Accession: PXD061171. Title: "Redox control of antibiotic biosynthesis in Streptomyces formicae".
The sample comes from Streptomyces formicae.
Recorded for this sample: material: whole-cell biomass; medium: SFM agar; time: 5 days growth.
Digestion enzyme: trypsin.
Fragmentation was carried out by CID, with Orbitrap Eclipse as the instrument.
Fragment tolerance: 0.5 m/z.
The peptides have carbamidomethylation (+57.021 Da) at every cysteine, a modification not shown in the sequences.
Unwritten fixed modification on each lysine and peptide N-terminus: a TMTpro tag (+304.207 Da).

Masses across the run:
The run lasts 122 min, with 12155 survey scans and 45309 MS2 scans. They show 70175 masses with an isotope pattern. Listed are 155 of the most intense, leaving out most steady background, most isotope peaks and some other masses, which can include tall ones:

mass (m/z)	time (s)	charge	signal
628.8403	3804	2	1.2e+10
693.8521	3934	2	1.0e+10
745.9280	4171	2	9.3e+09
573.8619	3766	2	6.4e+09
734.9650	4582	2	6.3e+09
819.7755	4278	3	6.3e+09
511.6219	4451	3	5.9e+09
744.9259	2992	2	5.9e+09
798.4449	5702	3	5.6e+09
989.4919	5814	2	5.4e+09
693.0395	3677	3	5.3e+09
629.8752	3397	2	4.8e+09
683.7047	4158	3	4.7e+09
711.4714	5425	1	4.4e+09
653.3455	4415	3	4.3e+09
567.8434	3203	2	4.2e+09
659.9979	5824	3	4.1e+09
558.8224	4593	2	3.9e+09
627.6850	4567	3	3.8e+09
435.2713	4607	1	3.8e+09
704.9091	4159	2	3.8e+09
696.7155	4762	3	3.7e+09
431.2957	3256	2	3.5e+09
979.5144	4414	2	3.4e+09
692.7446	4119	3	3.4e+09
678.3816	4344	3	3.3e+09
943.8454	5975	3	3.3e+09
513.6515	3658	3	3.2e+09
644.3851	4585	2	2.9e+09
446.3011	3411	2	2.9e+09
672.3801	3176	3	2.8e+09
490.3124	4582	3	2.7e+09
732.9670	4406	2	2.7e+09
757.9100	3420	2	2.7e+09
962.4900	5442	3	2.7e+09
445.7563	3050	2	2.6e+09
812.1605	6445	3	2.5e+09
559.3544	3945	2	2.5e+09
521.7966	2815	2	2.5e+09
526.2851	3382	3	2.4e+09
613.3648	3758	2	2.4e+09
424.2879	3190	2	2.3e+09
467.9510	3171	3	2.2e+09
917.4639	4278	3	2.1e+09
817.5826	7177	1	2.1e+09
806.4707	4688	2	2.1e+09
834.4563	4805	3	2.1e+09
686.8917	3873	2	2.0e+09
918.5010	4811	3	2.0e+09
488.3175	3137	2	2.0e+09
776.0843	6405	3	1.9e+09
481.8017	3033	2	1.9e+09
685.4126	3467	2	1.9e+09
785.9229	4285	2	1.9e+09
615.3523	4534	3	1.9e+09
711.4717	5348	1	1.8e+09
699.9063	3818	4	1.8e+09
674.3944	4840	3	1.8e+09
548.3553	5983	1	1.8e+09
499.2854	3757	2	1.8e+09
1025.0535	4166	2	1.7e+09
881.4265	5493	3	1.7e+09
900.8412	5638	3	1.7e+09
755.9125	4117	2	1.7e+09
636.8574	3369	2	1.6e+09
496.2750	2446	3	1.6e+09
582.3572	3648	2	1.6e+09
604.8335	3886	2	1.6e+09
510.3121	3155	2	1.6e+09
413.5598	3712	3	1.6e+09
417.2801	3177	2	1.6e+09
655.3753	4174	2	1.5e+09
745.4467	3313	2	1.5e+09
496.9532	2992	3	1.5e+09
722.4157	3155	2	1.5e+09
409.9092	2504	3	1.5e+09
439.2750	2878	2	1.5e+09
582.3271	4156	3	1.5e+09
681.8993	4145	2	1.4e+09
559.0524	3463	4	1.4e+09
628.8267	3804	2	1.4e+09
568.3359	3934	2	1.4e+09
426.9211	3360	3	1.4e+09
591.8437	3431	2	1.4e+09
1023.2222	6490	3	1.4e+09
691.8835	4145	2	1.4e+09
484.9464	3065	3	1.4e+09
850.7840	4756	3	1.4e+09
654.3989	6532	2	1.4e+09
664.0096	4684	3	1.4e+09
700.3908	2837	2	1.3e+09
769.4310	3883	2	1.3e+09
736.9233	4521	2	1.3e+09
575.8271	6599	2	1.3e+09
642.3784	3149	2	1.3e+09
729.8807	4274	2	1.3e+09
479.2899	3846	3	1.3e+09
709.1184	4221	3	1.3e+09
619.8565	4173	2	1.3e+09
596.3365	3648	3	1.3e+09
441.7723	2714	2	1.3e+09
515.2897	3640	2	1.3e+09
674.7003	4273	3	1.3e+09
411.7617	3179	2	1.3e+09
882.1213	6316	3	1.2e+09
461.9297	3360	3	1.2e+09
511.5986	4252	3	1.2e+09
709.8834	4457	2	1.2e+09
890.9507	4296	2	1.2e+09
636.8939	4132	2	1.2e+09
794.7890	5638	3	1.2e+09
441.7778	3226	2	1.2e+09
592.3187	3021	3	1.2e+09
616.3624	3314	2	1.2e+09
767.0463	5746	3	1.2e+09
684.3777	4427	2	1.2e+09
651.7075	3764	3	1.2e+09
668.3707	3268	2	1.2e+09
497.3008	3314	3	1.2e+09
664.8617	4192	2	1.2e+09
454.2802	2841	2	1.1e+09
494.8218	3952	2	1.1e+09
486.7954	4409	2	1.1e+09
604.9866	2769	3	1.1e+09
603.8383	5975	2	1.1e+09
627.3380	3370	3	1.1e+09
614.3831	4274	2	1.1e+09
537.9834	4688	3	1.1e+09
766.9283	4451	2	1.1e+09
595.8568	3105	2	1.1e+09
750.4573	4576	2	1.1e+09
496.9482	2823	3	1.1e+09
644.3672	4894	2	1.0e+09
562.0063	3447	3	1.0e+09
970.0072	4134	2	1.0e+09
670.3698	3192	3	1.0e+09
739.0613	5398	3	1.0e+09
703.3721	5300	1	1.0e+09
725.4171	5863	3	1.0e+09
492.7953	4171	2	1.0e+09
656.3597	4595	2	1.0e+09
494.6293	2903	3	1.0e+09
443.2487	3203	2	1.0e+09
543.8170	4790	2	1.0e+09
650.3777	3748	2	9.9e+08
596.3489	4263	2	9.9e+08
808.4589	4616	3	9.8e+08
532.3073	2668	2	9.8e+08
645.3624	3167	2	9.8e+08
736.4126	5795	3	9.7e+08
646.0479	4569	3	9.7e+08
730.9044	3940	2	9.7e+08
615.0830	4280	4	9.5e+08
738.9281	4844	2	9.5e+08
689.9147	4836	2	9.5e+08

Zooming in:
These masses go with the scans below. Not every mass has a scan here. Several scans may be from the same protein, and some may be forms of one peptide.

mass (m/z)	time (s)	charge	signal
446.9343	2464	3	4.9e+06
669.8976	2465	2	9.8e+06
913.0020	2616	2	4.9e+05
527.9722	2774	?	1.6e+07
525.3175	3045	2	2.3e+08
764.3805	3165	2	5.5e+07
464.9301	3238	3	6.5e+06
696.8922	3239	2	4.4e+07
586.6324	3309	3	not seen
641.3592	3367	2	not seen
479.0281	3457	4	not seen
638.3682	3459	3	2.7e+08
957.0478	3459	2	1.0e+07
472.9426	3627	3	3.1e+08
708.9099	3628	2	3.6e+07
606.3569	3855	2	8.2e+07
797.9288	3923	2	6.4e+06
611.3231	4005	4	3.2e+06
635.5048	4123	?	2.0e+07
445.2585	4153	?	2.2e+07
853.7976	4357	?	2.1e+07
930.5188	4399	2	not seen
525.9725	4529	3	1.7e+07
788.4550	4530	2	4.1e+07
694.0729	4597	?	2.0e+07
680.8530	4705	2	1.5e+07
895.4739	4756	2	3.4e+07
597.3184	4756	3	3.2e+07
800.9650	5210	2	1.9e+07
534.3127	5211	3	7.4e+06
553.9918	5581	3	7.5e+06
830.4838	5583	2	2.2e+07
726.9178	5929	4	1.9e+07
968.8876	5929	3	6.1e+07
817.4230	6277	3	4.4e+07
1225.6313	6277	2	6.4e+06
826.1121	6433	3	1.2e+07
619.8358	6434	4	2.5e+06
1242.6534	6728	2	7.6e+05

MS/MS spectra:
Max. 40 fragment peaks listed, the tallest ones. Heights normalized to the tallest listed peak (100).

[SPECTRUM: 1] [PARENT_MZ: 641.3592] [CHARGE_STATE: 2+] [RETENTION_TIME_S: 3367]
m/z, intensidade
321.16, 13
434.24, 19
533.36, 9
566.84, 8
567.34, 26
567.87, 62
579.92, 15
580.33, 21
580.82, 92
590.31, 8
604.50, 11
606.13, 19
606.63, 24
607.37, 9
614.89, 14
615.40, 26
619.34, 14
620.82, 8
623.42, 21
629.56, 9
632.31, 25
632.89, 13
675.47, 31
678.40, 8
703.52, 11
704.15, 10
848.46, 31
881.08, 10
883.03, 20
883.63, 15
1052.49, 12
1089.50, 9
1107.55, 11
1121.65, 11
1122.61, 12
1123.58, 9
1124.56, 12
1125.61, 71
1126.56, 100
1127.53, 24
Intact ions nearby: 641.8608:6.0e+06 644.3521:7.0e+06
ID: EVAAPTSFR (near certain)
Protein: Calcium-binding protein (KY5_8122, A0A291QMS0)
Ions assigned:
y8+	848.46
b4+	675.47
p-H2O++	632.31
b1+	434.24
b8+	1107.55
b3+	604.50
b8-H2O+	1089.50
b2+	533.36
y6+	678.40
y5-NH3+	590.31

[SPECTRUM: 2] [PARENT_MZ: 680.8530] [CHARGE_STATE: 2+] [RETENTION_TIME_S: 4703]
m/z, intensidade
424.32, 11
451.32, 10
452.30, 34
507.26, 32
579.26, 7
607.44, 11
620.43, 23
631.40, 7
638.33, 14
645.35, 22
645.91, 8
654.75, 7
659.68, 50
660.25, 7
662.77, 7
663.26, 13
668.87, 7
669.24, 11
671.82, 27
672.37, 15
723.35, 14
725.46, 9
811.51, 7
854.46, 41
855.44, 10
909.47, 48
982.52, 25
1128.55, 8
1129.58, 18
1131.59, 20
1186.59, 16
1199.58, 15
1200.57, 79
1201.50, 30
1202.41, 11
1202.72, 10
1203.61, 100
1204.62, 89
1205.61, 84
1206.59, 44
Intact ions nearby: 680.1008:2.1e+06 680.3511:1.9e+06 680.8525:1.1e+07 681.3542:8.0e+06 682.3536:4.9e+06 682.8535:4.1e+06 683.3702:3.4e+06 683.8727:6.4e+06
ID: FWSEQFGR (near certain)
Protein: Ferredoxin reductase (KY5_2089c, A0A291Q6J7)
Ions assigned:
y7+	909.47
b4+	854.46
b1+	452.30
y4+	507.26
p-H2O++	671.82
b5+	982.52
b2-H2O+	620.43
b6+	1129.58
b7+	1186.59
y6+	723.35
b2+	638.33
a1+	424.32
b4+ 13C	855.44
b3+	725.46

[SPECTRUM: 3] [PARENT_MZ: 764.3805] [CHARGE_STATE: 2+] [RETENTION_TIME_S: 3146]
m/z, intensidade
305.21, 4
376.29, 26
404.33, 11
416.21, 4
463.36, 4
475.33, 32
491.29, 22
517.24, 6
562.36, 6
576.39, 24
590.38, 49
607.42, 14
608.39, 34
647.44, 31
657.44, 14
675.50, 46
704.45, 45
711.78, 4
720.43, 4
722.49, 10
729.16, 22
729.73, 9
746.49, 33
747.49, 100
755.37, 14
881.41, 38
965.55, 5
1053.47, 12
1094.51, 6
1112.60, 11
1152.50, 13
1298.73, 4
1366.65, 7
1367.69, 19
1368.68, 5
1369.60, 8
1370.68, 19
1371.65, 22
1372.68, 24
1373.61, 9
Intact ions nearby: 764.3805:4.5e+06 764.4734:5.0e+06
ID: AVGDCASFPSGR (likely)
Protein: Ferredoxin reductase (KY5_2089c, A0A291Q6J7), if the peptide is right
Ions assigned:
y8+	881.41
b2+	475.33
b4+	647.44
b1+	376.29
p-H2O++	755.37
y11+	1152.50
y10+	1053.47
b8+	1112.60
b8-H2O+	1094.51
b7+	965.55
y4+	416.21

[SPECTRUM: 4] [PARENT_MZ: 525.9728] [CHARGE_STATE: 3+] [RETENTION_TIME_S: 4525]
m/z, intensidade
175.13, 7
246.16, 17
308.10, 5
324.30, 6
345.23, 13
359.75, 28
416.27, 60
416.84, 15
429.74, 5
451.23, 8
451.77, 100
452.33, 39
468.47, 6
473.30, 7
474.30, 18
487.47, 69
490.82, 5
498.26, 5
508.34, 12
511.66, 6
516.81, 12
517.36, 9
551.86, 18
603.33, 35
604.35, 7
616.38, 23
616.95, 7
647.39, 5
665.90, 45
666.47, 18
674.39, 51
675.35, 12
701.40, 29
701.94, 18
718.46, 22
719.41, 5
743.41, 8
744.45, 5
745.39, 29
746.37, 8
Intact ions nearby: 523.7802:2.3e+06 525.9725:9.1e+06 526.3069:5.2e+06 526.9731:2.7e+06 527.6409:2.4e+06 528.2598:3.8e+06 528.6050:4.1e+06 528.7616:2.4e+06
ID: ATVAALAAEEVAR (near certain)
Protein: N-acetyltransferase domain-containing protein (KY5_1330c, A0A291Q4B3)
Ions assigned:
b7++	451.77
b8++	487.47
b6++	416.27
y6+	674.39
b11++	665.90
y5+	603.33
y7+	745.39
b12++	701.40
b5++	359.75
b10++	616.38
b5+	718.46
b9++	551.86
y4+	474.30
y2+	246.16
y3+	345.23
y6+ 13C	675.35
y7+ 13C	746.37
y5+ 13C	604.35
y1+	175.13
y8++	429.74
b5+ 13C	719.41
b4+	647.39

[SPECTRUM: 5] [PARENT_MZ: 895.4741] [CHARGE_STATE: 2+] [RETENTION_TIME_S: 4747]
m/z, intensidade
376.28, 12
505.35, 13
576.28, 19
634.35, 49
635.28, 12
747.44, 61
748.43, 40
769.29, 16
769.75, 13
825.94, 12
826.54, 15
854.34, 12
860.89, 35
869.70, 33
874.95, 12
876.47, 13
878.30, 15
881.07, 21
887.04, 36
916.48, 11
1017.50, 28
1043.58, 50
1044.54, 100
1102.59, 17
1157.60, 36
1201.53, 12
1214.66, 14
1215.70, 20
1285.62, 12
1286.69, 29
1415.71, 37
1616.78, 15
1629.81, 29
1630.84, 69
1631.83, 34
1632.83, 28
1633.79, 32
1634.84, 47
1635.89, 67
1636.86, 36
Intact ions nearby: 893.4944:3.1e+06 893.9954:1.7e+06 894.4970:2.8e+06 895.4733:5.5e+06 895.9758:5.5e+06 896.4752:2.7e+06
ID: AEELPAWIGGSAER (near certain)
Protein: Putative MerR-family transcriptional regulator (KY5_3481, A0A291Q9X5)
Ions assigned:
b4+	747.44
y10+	1043.58
b3+	634.35
b11+	1415.71
y6+	576.28
b5-H2O+	826.54
b8+	1214.66
b2+	505.35
y12+	1285.62
b1+	376.28
b3+ 13C	635.28

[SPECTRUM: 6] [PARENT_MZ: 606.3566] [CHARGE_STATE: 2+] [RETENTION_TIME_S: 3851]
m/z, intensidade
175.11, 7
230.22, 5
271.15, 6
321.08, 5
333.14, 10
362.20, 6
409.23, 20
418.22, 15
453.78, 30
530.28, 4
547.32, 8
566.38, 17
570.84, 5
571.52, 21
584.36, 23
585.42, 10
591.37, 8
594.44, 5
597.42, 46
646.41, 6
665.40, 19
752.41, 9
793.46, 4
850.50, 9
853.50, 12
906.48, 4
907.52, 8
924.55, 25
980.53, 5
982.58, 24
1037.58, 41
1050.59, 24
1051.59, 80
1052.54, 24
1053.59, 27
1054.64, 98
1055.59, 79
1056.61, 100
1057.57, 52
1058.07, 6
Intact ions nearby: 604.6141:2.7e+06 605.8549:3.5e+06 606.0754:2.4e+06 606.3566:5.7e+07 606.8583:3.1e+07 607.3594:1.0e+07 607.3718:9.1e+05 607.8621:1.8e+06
ID: GGFVSTALR (near certain)
Protein: 1-acyl-sn-glycerol-3-phosphate acyltransferase (J4032_02935, A0ABY3WGS8)
Ions assigned:
p-H2O++	597.42
b8+	1037.58
b7+	924.55
b4+	665.40
b3+	566.38
b6+	853.50
y8+	850.50
b5+	752.41
y5+	547.32
y1+	175.11
y6+	646.41
y2-NH3+	271.15
b1+	362.20
b7-H2O+	906.48
y7+	793.46
y5-NH3+	530.28

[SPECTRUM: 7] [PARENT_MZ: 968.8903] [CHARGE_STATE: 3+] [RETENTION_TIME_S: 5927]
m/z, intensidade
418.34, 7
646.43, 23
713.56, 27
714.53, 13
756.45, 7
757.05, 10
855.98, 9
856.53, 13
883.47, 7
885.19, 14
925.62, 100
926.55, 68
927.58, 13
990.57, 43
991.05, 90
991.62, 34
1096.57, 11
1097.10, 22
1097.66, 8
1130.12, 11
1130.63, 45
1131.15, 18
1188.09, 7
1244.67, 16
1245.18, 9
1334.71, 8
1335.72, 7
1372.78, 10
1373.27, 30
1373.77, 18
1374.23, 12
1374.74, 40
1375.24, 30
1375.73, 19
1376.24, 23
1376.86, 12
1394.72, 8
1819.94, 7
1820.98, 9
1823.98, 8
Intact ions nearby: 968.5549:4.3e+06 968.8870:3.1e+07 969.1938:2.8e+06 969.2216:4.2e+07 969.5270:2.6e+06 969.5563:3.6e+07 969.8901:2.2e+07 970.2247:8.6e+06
ID: LLDIAVRPVTEGAAGPDPDAILAAVR (very likely)
Protein: Putative aminotransferase (KY5_6710c, A0A291QJI4)
Ions assigned:
y9+	925.62
b17++	991.05
y9+ 13C	926.55
y7+	713.56
b3+	646.43
y25++	1244.67
y7+ 13C	714.53
b19++	1096.57
y23++	1130.12
b14++	855.98
y19+ 13C	1820.98
b22++	1245.18
y19+	1819.94
b1+	418.34
y24++	1188.09
b11++	756.45

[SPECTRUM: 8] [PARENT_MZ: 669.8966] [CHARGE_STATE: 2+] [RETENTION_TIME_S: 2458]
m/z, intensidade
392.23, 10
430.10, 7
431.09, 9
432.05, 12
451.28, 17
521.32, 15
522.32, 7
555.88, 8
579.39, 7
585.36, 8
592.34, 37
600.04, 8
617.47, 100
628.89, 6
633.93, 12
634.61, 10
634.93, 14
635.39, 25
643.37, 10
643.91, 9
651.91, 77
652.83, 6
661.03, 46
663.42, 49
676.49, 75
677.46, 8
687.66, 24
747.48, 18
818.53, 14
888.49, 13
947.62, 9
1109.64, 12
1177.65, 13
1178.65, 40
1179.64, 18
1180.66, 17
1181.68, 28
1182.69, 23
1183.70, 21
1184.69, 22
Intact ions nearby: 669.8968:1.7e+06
ID: SEAAPGAK (near certain)
Protein: Regulatory protein (KY5_0675, A0A291Q2E2)
Ions assigned:
y4+	676.49
b4+	663.42
p-H2O++	661.03
b3+	592.34
a4+	635.39
y5+	747.48
y1+	451.28
b2+	521.32
y6+	818.53
b7+	888.49
b1+	392.23
y7+	947.62
y4+ 13C	677.46
y3+	579.39

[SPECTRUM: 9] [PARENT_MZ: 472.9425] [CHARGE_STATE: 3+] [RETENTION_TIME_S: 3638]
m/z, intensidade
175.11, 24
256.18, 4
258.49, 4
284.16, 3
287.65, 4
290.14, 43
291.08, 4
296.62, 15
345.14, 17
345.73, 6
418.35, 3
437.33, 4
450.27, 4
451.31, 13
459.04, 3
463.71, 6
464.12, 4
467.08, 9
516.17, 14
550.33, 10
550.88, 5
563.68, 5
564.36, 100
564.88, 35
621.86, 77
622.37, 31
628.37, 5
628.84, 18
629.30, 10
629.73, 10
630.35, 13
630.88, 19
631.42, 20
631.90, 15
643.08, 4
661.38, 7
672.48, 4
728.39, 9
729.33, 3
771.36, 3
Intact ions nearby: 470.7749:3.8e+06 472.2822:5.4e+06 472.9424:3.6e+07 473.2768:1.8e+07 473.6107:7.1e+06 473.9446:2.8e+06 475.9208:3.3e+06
ID: LRDVLPEDR (near certain)
Protein: Coproheme decarboxylase (chdC, A0A291QIC1)
Ions assigned:
b7++	564.36
b8++	621.86
y2+	290.14
y1+	175.11
b3++	345.14
y4+	516.17
b5++	451.31
y5+	629.30
p-H2O+++	467.08
y6+	728.39
a3+	661.38
b3-NH3+	672.48
b2++	287.65
b1+	418.35
y6+ 13C	729.33

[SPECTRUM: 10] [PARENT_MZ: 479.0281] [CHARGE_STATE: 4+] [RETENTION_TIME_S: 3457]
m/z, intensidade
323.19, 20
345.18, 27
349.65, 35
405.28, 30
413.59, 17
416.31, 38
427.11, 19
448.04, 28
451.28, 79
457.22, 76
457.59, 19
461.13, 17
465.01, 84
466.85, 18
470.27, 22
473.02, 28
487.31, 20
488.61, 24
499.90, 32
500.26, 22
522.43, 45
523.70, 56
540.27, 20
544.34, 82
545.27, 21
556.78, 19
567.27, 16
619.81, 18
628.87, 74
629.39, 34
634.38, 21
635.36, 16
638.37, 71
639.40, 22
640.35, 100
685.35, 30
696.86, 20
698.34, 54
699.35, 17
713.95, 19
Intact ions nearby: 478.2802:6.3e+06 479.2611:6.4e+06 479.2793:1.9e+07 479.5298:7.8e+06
ID: ATHVITGAGSGIGAAVAR (near certain)
Protein: L-fuco-beta-pyranose dehydrogenase (KY5_5650, A0A291QGI6)
Ions assigned:
y6+	544.34
b11++	628.87
y4+	416.31
b12++ or a4+	685.35
y3+	345.18
y5-NH3+	470.27
y6+ 13C	545.27
y5+	487.31
b13++	713.95
b9++	556.78

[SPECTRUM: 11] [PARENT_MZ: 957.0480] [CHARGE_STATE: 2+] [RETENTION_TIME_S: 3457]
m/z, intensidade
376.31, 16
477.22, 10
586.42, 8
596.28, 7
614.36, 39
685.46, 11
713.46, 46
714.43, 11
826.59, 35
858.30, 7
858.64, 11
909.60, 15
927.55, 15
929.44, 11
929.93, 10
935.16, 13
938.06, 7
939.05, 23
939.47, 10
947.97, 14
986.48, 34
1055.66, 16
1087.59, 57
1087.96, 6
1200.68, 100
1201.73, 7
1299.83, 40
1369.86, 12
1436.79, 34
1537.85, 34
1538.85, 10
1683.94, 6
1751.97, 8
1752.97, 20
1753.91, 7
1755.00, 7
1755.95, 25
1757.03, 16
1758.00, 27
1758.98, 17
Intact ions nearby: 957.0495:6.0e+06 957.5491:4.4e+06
ID: ATHVITGAGSGIGAAVAR (near certain)
Protein: L-fuco-beta-pyranose dehydrogenase (KY5_5650, A0A291QGI6)
Ions assigned:
y14+	1200.68
y13+	1087.59
b4+	713.46
y15+	1299.83
b3+	614.36
b5+	826.59
y12+	986.48
y16+	1436.79
y17+	1537.85
b1+	376.31
b8+	1055.66
b6-H2O+	909.60
b6+	927.55
p-H2O++	947.97
b12+	1369.86
y11+	929.44
y10+	858.64
a4+	685.46
y8+	714.43
b2+	477.22
y17+ 13C	1538.85
a3+	586.42
y14+ 13C	1201.73
b3-H2O+	596.28

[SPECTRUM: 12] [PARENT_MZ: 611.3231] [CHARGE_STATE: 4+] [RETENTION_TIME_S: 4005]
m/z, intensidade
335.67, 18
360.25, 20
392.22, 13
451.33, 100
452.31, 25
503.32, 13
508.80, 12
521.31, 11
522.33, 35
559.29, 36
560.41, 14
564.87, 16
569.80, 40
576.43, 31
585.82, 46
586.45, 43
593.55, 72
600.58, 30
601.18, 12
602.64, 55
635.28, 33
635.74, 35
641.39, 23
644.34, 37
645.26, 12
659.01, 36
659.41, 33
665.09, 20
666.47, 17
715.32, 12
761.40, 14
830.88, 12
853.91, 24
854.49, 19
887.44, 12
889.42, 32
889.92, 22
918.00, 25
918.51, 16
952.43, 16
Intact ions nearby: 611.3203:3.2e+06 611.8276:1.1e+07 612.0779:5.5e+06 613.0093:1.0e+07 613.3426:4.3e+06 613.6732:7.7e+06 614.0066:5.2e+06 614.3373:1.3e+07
ID: no confident match

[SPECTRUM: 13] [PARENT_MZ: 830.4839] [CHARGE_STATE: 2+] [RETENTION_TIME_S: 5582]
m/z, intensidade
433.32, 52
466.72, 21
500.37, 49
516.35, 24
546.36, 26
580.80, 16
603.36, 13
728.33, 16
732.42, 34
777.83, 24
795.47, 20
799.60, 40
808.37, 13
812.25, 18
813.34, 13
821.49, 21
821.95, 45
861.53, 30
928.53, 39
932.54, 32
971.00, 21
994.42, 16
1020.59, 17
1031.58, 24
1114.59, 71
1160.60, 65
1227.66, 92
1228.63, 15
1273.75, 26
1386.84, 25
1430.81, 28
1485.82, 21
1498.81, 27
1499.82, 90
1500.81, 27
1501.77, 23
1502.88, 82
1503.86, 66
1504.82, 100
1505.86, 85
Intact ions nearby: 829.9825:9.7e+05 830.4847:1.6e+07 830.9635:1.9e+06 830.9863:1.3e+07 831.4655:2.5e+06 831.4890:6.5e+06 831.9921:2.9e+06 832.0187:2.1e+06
ID: QLGEEAVELLVR (near certain)
Protein: Ribose operon repressor (KY5_5201c, A0A291QET3)
Ions assigned:
y11+	1227.66
y10+	1114.59
b8+	1160.60
b1+	433.32
y4+	500.37
p-H2O++	821.95
y7+	799.60
y8+	928.53
b4+	732.42
b6+	932.54
b5+	861.53
b2+	546.36
b9+	1273.75
b10+	1386.84
b7+	1031.58
b11+	1485.82
y6+	728.33
y11+ 13C	1228.63
b3+	603.36

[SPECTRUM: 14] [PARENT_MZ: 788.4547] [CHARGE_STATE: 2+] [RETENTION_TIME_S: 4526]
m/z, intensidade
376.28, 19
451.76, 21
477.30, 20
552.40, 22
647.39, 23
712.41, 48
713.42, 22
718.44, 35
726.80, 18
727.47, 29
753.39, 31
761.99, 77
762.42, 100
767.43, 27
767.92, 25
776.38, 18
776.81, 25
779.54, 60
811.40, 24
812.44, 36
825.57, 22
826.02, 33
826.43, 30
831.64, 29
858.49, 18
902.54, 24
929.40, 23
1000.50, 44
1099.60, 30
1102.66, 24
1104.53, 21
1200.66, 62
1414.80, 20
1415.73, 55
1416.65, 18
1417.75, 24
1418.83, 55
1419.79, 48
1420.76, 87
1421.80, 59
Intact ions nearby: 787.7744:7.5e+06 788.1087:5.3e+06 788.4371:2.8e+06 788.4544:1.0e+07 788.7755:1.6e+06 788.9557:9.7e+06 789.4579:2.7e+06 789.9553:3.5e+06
ID: ATVAALAAEEVAR (near certain)
Protein: N-acetyltransferase domain-containing protein (KY5_1330c, A0A291Q4B3)
Ions assigned:
y12+	1200.66
p-H2O++	779.54
y10+	1000.50
b5+	718.44
y11+	1099.60
b6+	831.64
y7-H2O+	727.47
b7+	902.54
b9+	1102.66
y9+	929.40
b4+	647.39
b2+	477.30
b1+	376.28
y8+	858.49

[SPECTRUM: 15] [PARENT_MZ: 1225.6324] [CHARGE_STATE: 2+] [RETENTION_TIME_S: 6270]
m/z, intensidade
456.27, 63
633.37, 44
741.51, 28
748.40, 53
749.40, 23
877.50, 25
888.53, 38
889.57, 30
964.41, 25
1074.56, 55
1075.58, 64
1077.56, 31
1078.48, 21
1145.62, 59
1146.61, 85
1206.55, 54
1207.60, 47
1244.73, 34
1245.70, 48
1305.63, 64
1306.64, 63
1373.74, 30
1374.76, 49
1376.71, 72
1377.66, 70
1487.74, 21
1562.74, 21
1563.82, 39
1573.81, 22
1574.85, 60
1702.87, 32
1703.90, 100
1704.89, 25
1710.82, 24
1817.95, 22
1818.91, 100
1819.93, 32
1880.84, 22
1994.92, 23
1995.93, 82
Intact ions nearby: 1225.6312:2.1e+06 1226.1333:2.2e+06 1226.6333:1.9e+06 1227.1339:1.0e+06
ID: VNDDESLEVAWFAVDALPR (near certain)
Protein: Putative MutT/NUDIX-family protein (KY5_0831c, A0A291Q296)
Ions assigned:
b10+	1376.71
b10+ 13C	1377.66
b9+	1305.63
b9+ 13C	1306.64
y4+	456.27
y10+	1145.62
y9+	1074.56
b8+	1206.55
b4+	748.40
b8+ 13C	1207.60
b3+	633.37
y8+	888.53
y11+	1244.73
y15+	1702.87
b7+	1077.56
y12+	1373.74
y7+	741.51
b6+	964.41
b5+	877.50
b15+	1994.92
b4+ 13C	749.40
y16+	1817.95
y14+	1573.81
b7+ 13C	1078.48
b11+	1562.74

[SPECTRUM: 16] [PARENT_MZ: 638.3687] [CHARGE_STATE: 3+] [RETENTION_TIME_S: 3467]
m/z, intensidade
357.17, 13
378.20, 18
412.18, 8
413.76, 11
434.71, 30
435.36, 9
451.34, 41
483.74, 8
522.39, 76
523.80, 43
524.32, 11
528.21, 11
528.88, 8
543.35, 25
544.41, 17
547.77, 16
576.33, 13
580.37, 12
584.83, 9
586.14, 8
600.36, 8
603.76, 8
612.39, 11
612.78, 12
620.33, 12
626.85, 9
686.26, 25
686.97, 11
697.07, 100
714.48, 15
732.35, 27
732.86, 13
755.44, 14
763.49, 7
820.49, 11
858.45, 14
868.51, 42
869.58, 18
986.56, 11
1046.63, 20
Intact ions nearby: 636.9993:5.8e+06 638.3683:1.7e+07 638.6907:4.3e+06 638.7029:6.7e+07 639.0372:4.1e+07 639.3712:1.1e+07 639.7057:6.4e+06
The same neutral mass as scan 11, at another charge and at about the same time. Shared peaks include that scan's y8+, y10+ and y12+.
ID: ATHVITGAGSGIGAAVAR (very likely)
Protein: L-fuco-beta-pyranose dehydrogenase (KY5_5650, A0A291QGI6)
Ions assigned:
y8+	714.48
y10+	858.45
b4++	357.17
y12+	986.56
b5++	413.76
b10++	600.36

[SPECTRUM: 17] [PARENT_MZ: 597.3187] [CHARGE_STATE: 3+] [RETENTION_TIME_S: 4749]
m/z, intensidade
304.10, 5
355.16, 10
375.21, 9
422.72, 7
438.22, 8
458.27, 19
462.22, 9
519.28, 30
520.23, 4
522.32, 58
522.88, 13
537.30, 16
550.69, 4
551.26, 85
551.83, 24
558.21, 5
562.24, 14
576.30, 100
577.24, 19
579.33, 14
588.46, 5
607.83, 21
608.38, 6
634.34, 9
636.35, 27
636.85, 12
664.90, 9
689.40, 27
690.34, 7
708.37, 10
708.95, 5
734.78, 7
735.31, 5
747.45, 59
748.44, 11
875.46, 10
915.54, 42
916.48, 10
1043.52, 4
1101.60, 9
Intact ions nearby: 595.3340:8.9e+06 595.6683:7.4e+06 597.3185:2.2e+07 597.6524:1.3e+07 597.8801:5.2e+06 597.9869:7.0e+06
Same neutral mass as scan 5, at another charge and at about the same time. Shared peaks include scan 5's b3+, b4+, y6+ and y10+.
ID: AEELPAWIGGSAER (near certain)
Protein: Putative MerR-family transcriptional regulator (KY5_3481, A0A291Q9X5)
Ions assigned:
y6+	576.30
b7++	551.26
b4+	747.45
y10++	522.32
b6+	915.54
y5+	519.28
b9++	636.35
y7+	689.40
b8++	607.83
b6++	458.27
y6+ 13C	577.24
b4+ 13C	748.44
y8+	875.46
b6+ 13C	916.48
b7+	1101.60
b3+	634.34
y4+	462.22
b10++	664.90
y3+	375.21
y8++	438.22
y7+ 13C	690.34
b5++	422.72
y6-H2O+	558.21
y2+	304.10
y10+	1043.52
y5+ 13C	520.23

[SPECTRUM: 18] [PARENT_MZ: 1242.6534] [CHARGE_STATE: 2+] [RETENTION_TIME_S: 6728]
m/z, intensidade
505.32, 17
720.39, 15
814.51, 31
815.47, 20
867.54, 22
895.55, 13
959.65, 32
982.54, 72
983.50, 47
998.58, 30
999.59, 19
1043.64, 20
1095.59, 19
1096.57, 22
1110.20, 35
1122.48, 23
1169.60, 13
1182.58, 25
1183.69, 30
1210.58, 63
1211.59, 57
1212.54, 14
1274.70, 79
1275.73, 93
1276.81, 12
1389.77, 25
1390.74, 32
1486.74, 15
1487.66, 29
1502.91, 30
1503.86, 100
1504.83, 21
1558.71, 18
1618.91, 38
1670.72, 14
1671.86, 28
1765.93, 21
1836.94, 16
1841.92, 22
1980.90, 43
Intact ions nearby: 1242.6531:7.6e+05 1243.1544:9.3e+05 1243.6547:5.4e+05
ID: AEGSAFDIDFEALGIALDLGR (very likely)
Protein: Ferredoxin reductase (KY5_2089c, A0A291Q6J7)
Ions assigned:
y12+	1274.70
b7+	982.54
b9+	1210.58
b9+ 13C	1211.59
b7+ 13C	983.50
y8+	814.51
y14+	1502.91
y10+	998.58
y13+	1389.77
a9+	1182.58
b6+	867.54
y8+ 13C	815.47
y10+ 13C	999.59
b8+	1095.59
b2+	505.32
b11+	1486.74
b5+	720.39
b13+	1670.72

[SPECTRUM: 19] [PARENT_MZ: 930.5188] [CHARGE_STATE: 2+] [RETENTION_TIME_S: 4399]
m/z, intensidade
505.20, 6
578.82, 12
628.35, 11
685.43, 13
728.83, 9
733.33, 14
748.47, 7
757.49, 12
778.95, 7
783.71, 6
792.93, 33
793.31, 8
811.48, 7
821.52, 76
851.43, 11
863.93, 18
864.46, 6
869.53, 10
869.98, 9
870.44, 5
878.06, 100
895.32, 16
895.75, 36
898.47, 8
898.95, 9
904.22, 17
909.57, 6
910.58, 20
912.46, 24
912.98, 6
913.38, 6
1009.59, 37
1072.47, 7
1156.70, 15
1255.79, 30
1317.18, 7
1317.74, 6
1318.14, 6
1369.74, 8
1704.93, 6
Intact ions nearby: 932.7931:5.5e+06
ID: LAQGHVVFVNSGAGLS (near certain)
Protein: L-fuco-beta-pyranose dehydrogenase (KY5_5650, A0A291QGI6)
Ions assigned:
b15++	878.06
b14++	821.52
b7+	1009.59
b13++	792.93
b9+	1255.79
b6+	910.58
b8+	1156.70
b10++	685.43
b8++	578.82
b12++	757.49
b9++	628.35
y9+	851.43
b11++	728.83
b10+	1369.74
b5+	811.48
b12-H2O++	748.47

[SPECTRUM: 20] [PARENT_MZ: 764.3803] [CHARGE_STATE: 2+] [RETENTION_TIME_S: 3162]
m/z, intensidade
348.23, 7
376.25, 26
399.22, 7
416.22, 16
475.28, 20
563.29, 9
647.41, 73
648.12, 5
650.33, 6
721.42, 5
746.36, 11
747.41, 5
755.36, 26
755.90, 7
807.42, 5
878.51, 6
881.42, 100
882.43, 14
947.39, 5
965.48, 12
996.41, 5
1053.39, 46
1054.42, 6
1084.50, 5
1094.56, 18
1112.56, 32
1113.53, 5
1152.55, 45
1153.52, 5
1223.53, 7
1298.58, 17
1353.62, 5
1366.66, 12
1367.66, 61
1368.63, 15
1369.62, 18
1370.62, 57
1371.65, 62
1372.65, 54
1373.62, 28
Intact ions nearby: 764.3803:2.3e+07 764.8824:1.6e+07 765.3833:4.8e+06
ID: AVGDCASFPSGR (near certain)
Protein: Ferredoxin reductase (KY5_2089c, A0A291Q6J7)
Ions assigned:
y8+	881.42
b4+	647.41
y10+	1053.39
y11+	1152.55
b8+	1112.56
b1+	376.25
p-H2O++	755.36
b2+	475.28
b8-H2O+	1094.56
y4+	416.22
y8+ 13C	882.43
b7+	965.48
y5+	563.29
y4-NH3+	399.22
a1+	348.23
y6+	650.33
b6+	878.51
y10+ 13C	1054.42
b7-H2O+	947.39
a8+	1084.50
b11+	1353.62
y7+	721.42
b8+ 13C	1113.53
y9+	996.41
y11+ 13C	1153.52
b5+	807.42

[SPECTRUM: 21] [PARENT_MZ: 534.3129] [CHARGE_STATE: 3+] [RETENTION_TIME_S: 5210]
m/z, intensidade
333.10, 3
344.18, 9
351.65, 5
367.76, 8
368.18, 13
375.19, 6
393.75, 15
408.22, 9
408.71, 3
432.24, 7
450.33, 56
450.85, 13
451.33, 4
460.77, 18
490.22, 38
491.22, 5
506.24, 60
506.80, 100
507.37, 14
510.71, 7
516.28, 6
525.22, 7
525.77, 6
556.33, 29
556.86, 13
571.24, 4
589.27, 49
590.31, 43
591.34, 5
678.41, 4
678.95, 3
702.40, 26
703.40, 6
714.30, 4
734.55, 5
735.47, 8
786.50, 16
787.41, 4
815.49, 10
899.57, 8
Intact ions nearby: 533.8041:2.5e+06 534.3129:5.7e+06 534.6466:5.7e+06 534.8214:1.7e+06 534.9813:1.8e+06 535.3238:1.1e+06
ID: DGIPVLLVDEAR (near certain)
Protein: UPF0434 protein J4032_32130 (J4032_32130, A0ABY3WS98)
Ions assigned:
y9++	506.24
b6++	450.33
y5+	589.27
y4+	490.22
b8++	556.33
y6+	702.40
b5+	786.50
b5++	393.75
y7+	815.49
b4++	344.18
y7++	408.22
b6+	899.57
y6+ 13C	703.40
y3+	375.19
y4+ 13C	491.22
y6++	351.65
b10++	678.41
b5+ 13C	787.41
y5-H2O+	571.24

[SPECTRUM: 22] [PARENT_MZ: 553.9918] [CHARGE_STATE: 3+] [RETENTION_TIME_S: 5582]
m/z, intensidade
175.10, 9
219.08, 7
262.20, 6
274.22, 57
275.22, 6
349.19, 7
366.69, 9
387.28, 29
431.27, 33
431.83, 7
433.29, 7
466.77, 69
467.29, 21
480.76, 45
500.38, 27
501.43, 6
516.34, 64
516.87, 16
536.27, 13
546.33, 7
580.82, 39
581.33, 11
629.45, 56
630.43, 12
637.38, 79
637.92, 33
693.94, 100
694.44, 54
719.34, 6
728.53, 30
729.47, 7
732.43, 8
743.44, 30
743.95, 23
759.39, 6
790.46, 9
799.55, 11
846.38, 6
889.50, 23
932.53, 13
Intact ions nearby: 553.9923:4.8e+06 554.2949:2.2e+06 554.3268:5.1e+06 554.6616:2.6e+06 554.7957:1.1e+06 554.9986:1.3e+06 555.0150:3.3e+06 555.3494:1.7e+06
Same neutral mass as scan 13, at another charge and at about the same time. The peaks in common include scan 13's b1+, b2+, b4+, b6+, y4+, y6+ and y7+.
ID: QLGEEAVELLVR (near certain)
Protein: Ribose operon repressor (KY5_5201c, A0A291QET3)
Ions assigned:
b10++	693.94
b9++	637.38
b6++	466.77
b7++	516.34
y2+	274.22
y5+	629.45
b8++	580.82
b5++	431.27
b11++	743.44
y6+	728.53
y3+	387.28
y4+	500.38
b6+	932.53
y5+ 13C	630.43
y7+	799.55
y1+	175.10
b4+	732.43
b1+	433.29
y6+ 13C	729.47
b2+	546.33
y4+ 13C	501.43

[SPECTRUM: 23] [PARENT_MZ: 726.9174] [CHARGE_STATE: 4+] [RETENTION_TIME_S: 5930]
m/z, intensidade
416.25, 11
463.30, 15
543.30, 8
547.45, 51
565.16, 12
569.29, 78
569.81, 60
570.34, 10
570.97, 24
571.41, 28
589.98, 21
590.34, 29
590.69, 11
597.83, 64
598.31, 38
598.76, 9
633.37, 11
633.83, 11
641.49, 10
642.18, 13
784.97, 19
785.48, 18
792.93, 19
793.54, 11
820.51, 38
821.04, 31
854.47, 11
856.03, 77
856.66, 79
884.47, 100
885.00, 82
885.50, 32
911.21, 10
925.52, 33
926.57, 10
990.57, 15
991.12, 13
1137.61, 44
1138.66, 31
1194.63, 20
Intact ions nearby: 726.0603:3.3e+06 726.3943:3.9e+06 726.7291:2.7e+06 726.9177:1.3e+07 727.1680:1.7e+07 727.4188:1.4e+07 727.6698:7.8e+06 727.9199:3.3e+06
Same neutral mass as scan 7, in a different charge state and at about the same time. The peaks in common include scan 7's b14++, b17++ and y9+.
ID: LLDIAVRPVTEGAAGPDPDAILAAVR (very likely)
Protein: Putative aminotransferase (KY5_6710c, A0A291QJI4)
Ions assigned:
b15++	884.47
y11++	569.29
b14++	856.03
y12++	597.83
y11+	1137.61
b13++	820.51
y9+	925.52
y11+ 13C	1138.66
y12+	1194.63
b12++	784.97
y9++	463.30
b17++	990.57
y4+	416.25
y13++	633.83
y9+ 13C	926.57
b9++	641.49
b7++	543.30

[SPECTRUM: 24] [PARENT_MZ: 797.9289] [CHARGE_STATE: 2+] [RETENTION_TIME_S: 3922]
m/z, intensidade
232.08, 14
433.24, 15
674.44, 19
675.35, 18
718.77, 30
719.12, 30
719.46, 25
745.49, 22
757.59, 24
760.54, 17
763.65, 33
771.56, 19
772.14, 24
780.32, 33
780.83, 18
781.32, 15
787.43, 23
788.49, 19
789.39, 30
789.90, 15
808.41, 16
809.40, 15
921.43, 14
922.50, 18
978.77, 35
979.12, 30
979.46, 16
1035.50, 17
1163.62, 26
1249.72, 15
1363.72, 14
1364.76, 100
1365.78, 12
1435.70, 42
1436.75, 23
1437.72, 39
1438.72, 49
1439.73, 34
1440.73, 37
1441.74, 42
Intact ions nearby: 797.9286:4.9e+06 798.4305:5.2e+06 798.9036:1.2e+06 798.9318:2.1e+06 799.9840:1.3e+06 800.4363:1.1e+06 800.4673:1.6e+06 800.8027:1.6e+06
ID: QQIIGGAFEDGR (very likely)
Protein: Transcriptional regulator, GntR family (KY5_8098c, A0A291QNI1)
Ions assigned:
p-H2O++	789.39
b4+	787.43
b3+	674.44
y8+	808.41
p-NH3++	789.90
b1+	433.24
y2+	232.08
y9+	921.43
b10+	1363.72

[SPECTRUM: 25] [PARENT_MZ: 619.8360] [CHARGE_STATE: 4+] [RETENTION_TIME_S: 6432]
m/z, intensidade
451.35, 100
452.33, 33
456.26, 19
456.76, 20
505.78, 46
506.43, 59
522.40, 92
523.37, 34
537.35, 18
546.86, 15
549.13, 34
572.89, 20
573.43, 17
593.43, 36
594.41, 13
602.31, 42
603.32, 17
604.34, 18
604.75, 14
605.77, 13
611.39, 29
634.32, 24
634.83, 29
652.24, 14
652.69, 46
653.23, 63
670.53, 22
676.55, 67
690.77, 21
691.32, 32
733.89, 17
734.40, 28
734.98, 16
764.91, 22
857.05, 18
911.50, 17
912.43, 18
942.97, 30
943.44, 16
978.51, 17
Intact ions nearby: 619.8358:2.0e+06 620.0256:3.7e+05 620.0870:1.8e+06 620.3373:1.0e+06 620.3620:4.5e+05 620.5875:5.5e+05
ID: GGYAEEVQELFDQLAAK (very likely)
Protein: Coproheme decarboxylase (chdC, A0A291QIC1)
Ions assigned:
y1+	451.35
y2+	522.40
b4+	653.23
y3+	593.43
y7++	549.13
y2+ 13C	523.37
y1+ 13C	452.33
b10++	691.32
b14++	942.97
y10++	734.40
b9++	634.32
y13++	912.43
b6+	911.50
y3+ 13C	594.41

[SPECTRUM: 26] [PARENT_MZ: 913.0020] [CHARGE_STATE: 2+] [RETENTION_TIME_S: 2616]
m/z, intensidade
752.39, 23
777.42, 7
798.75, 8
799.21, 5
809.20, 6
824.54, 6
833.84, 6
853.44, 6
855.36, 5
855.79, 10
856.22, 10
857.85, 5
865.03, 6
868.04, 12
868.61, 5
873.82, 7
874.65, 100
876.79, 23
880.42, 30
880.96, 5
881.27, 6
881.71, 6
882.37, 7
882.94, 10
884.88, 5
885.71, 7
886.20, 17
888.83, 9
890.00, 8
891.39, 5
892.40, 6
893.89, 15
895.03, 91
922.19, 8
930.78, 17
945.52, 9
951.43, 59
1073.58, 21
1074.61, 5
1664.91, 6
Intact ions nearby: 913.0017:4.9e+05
ID: SSASN(deam)GAAPPTGAK (likely)
Protein: Regulatory protein (KY5_0675, A0A291Q2E2), if the peptide is right
Ions assigned:
y6+	874.65
b8+	951.43
b7+	880.42
b5+	752.39
y9+	1073.58
y7+	945.52
y5+	777.42
y9+ 13C	1074.61

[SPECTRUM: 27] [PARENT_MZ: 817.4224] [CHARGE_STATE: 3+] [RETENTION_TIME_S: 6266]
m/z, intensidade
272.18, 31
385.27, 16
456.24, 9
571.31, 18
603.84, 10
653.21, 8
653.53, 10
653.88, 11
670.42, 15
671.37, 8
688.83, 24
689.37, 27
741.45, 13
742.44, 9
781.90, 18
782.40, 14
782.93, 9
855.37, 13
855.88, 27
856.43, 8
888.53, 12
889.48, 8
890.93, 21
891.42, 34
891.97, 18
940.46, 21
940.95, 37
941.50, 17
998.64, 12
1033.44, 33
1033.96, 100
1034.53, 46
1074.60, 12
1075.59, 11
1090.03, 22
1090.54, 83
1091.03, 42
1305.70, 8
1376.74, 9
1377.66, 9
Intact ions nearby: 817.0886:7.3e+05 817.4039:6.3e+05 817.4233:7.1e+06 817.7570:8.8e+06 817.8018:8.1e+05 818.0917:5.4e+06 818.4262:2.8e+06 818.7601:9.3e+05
Same neutral mass as scan 15, at another charge and at about the same time. Shared peaks include that scan's b9+, b10+, y4+, y7+, y8+ and y9+.
ID: VNDDESLEVAWFAVDALPR (very likely)
Protein: Putative MutT/NUDIX-family protein (KY5_0831c, A0A291Q296)
Ions assigned:
b16++	1033.96
b17++	1090.54
b14++	940.95
b13++	891.42
y2+	272.18
b12++	855.88
b10++	688.83
y5+	571.31
b11++	781.90
y3+	385.27
y6+	670.42
y7+	741.45
y9+	1074.60
y8+	888.53
b8++	603.84
b9++	653.53
b10+	1376.74
y4+	456.24
b10+ 13C	1377.66
y8+ 13C	889.48
b9+	1305.70

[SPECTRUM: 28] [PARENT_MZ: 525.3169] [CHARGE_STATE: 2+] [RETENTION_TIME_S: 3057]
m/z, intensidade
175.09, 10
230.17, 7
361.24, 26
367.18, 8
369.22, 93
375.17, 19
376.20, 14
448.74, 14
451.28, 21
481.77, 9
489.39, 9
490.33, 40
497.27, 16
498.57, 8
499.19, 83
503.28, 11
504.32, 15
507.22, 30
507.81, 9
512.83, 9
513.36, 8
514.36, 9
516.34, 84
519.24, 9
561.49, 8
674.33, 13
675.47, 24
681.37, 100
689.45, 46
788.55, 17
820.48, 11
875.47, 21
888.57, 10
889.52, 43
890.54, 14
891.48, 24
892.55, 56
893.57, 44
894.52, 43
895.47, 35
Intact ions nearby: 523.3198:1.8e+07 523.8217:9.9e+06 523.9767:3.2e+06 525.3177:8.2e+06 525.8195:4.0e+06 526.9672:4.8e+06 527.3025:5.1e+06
ID: ALAEVSR (very likely)
Ions assigned:
p-H2O++	516.34
b4+	689.45
y4+	490.33
y3+	361.24
b6+	875.47
b5+	788.55
y6+	674.33
y1+	175.09
b2+	489.39
y5+	561.49

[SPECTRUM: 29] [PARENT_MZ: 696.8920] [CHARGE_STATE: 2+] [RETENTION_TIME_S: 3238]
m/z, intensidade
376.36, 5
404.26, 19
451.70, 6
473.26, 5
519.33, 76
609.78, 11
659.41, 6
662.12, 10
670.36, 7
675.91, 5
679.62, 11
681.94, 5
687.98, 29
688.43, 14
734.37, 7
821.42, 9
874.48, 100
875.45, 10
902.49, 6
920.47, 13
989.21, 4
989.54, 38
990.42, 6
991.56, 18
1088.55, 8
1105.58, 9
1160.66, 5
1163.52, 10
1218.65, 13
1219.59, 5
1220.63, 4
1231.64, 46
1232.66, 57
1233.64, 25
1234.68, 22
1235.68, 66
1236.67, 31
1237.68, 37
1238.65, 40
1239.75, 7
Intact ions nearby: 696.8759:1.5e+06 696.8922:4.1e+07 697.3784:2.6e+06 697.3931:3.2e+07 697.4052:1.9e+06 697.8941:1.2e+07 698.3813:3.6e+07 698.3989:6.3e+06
ID: VDSQSVANLR (near certain)
Protein: Regulatory protein (KY5_0675, A0A291Q2E2)
Ions assigned:
y8+	874.48
b2+	519.33
y9+	989.54
p-H2O++	687.98
b1+	404.26
b7+	991.56
b9+	1218.65
b6+	920.47
y8+ 13C	875.45
b5+	821.42
b8+	1105.58
b8-NH3+	1088.55
b4+	734.37
y9+ 13C	990.42
y6+	659.41
b6-H2O+	902.49
a1+	376.36
b9+ 13C	1219.59
y4+	473.26

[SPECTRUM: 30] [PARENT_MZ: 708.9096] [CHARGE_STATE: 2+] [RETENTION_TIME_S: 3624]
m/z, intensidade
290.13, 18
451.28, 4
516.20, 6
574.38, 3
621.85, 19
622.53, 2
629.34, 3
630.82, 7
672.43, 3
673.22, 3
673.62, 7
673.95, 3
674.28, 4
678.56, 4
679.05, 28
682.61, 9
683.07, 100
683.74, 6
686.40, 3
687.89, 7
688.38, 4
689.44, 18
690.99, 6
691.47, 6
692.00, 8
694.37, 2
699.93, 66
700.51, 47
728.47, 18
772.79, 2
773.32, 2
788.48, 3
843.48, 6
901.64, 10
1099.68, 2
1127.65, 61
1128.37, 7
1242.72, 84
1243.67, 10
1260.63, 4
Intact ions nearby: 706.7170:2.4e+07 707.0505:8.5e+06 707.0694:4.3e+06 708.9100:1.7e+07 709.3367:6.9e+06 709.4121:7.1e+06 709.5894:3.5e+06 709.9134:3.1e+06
The same neutral mass as scan 9, in a different charge state and at about the same time. Recurring here: scan 9's b5++, b8++, y2+, y4+, y5+ and y6+.
ID: LRDVLPEDR (near certain)
Protein: Coproheme decarboxylase (chdC, A0A291QIC1)
Ions assigned:
b8+	1242.72
p-H2O++	699.93
b7+	1127.65
b8++	621.85
y2+	290.13
b3+	689.44
y6+	728.47
b5+	901.64
b8+ 13C	1243.67
y4+	516.20
y7+	843.48
b5++	451.28
y5+	629.34
b2+	574.38
b4+	788.48
b3-NH3+	672.43
a7+	1099.68

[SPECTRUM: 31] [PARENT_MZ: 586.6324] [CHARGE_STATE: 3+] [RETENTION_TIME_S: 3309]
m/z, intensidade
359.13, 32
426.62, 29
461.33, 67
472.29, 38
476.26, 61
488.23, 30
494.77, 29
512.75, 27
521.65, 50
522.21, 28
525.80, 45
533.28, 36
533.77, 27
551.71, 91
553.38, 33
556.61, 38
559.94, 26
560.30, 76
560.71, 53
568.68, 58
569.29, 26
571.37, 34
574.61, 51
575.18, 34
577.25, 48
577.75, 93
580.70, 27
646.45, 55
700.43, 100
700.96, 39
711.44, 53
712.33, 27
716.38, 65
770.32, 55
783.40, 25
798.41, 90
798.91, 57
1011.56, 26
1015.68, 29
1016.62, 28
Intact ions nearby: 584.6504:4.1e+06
ID: TYDVCVNSRPVGS (likely)
Protein: N-acetyltransferase domain-containing protein (KY5_1330c, A0A291Q4B3), if the peptide is right
Ions assigned:
b9++	700.43
b11++	798.41
y7+	716.38
b6++	521.65
y4+	359.13
y9++	488.23
p-H2O+++	580.70
b6-H2O++	512.75
b2+	569.29
b4+	783.40

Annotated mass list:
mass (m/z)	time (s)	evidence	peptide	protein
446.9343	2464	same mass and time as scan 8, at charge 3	SEAAPGAK	Regulatory protein (A0A291Q2E2)
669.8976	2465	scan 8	SEAAPGAK	Regulatory protein (A0A291Q2E2)
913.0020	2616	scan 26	SSASN(deam)GAAPPTGAK (uncertain)	Regulatory protein (A0A291Q2E2), if the peptide is right
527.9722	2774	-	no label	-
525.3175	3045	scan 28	ALAEVSR	-
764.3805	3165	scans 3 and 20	AVGDCASFPSGR	Ferredoxin reductase (A0A291Q6J7)
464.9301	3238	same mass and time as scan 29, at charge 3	VDSQSVANLR	Regulatory protein (A0A291Q2E2)
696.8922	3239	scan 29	VDSQSVANLR	Regulatory protein (A0A291Q2E2)
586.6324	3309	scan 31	TYDVCVNSRPVGS (uncertain)	N-acetyltransferase domain-containing protein (A0A291Q4B3), if the peptide is right
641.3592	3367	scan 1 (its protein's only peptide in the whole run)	EVAAPTSFR	Calcium-binding protein (A0A291QMS0) (rests on one peptide)
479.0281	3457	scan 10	ATHVITGAGSGIGAAVAR	L-fuco-beta-pyranose dehydrogenase (A0A291QGI6)
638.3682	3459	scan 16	ATHVITGAGSGIGAAVAR	L-fuco-beta-pyranose dehydrogenase (A0A291QGI6)
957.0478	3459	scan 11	ATHVITGAGSGIGAAVAR	L-fuco-beta-pyranose dehydrogenase (A0A291QGI6)
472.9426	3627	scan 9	LRDVLPEDR	chdC
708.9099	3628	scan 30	LRDVLPEDR	chdC
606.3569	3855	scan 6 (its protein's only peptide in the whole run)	GGFVSTALR	1-acyl-sn-glycerol-3-phosphate acyltransferase (A0ABY3WGS8) (rests on one peptide)
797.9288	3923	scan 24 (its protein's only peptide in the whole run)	QQIIGGAFEDGR	Transcriptional regulator, GntR family (A0A291QNI1) (rests on one peptide)
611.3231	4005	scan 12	no label	-
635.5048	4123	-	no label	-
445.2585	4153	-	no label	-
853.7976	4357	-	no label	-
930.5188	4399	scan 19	LAQGHVVFVNSGAGLS	L-fuco-beta-pyranose dehydrogenase (A0A291QGI6)
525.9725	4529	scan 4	ATVAALAAEEVAR	N-acetyltransferase domain-containing protein (A0A291Q4B3)
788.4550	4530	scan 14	ATVAALAAEEVAR	N-acetyltransferase domain-containing protein (A0A291Q4B3)
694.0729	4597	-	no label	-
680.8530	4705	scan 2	FWSEQFGR	Ferredoxin reductase (A0A291Q6J7)
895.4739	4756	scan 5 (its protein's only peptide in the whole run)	AEELPAWIGGSAER	Putative MerR-family transcriptional regulator (A0A291Q9X5) (rests on one peptide)
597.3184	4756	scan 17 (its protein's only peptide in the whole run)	AEELPAWIGGSAER	Putative MerR-family transcriptional regulator (A0A291Q9X5) (rests on one peptide)
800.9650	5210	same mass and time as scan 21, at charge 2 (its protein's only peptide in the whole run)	DGIPVLLVDEAR	UPF0434 protein J4032_32130 (A0ABY3WS98) (rests on one peptide)
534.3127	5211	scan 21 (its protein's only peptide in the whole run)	DGIPVLLVDEAR	UPF0434 protein J4032_32130 (A0ABY3WS98) (rests on one peptide)
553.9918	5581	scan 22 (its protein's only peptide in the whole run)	QLGEEAVELLVR	Ribose operon repressor (A0A291QET3) (rests on one peptide)
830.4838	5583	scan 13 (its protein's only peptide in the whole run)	QLGEEAVELLVR	Ribose operon repressor (A0A291QET3) (rests on one peptide)
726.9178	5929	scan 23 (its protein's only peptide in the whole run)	LLDIAVRPVTEGAAGPDPDAILAAVR	Putative aminotransferase (A0A291QJI4) (rests on one peptide)
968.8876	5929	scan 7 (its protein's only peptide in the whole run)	LLDIAVRPVTEGAAGPDPDAILAAVR	Putative aminotransferase (A0A291QJI4) (rests on one peptide)
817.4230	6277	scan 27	VNDDESLEVAWFAVDALPR	Putative MutT/NUDIX-family protein (A0A291Q296)
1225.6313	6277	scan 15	VNDDESLEVAWFAVDALPR	Putative MutT/NUDIX-family protein (A0A291Q296)
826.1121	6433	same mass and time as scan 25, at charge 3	GGYAEEVQELFDQLAAK	chdC
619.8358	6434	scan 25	GGYAEEVQELFDQLAAK	chdC
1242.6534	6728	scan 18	AEGSAFDIDFEALGIALDLGR	Ferredoxin reductase (A0A291Q6J7)

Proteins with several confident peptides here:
- Scans 2, 18 and 20: 3 peptides of Ferredoxin reductase (KY5_2089c, A0A291Q6J7). These scans cover residues 62-82, 272-283 and 321-328 of its 405 residues. Scan 3 may belong here too.
- Scans 8 and 29: 2 peptides of Regulatory protein (KY5_0675, A0A291Q2E2). These scans cover residues 2-11 and 131-138 of its 229 residues. Scan 26 may belong here too.
- Scans 9, 25 and 30: 2 peptides of Coproheme decarboxylase (chdC, A0A291QIC1). These scans cover residues 33-58 of its 239 residues.
- Scans 10, 11, 16 and 19: 2 peptides of L-fuco-beta-pyranose dehydrogenase (KY5_5650, A0A291QGI6). These scans cover residues 2-19 and 121-136 of its 229 residues.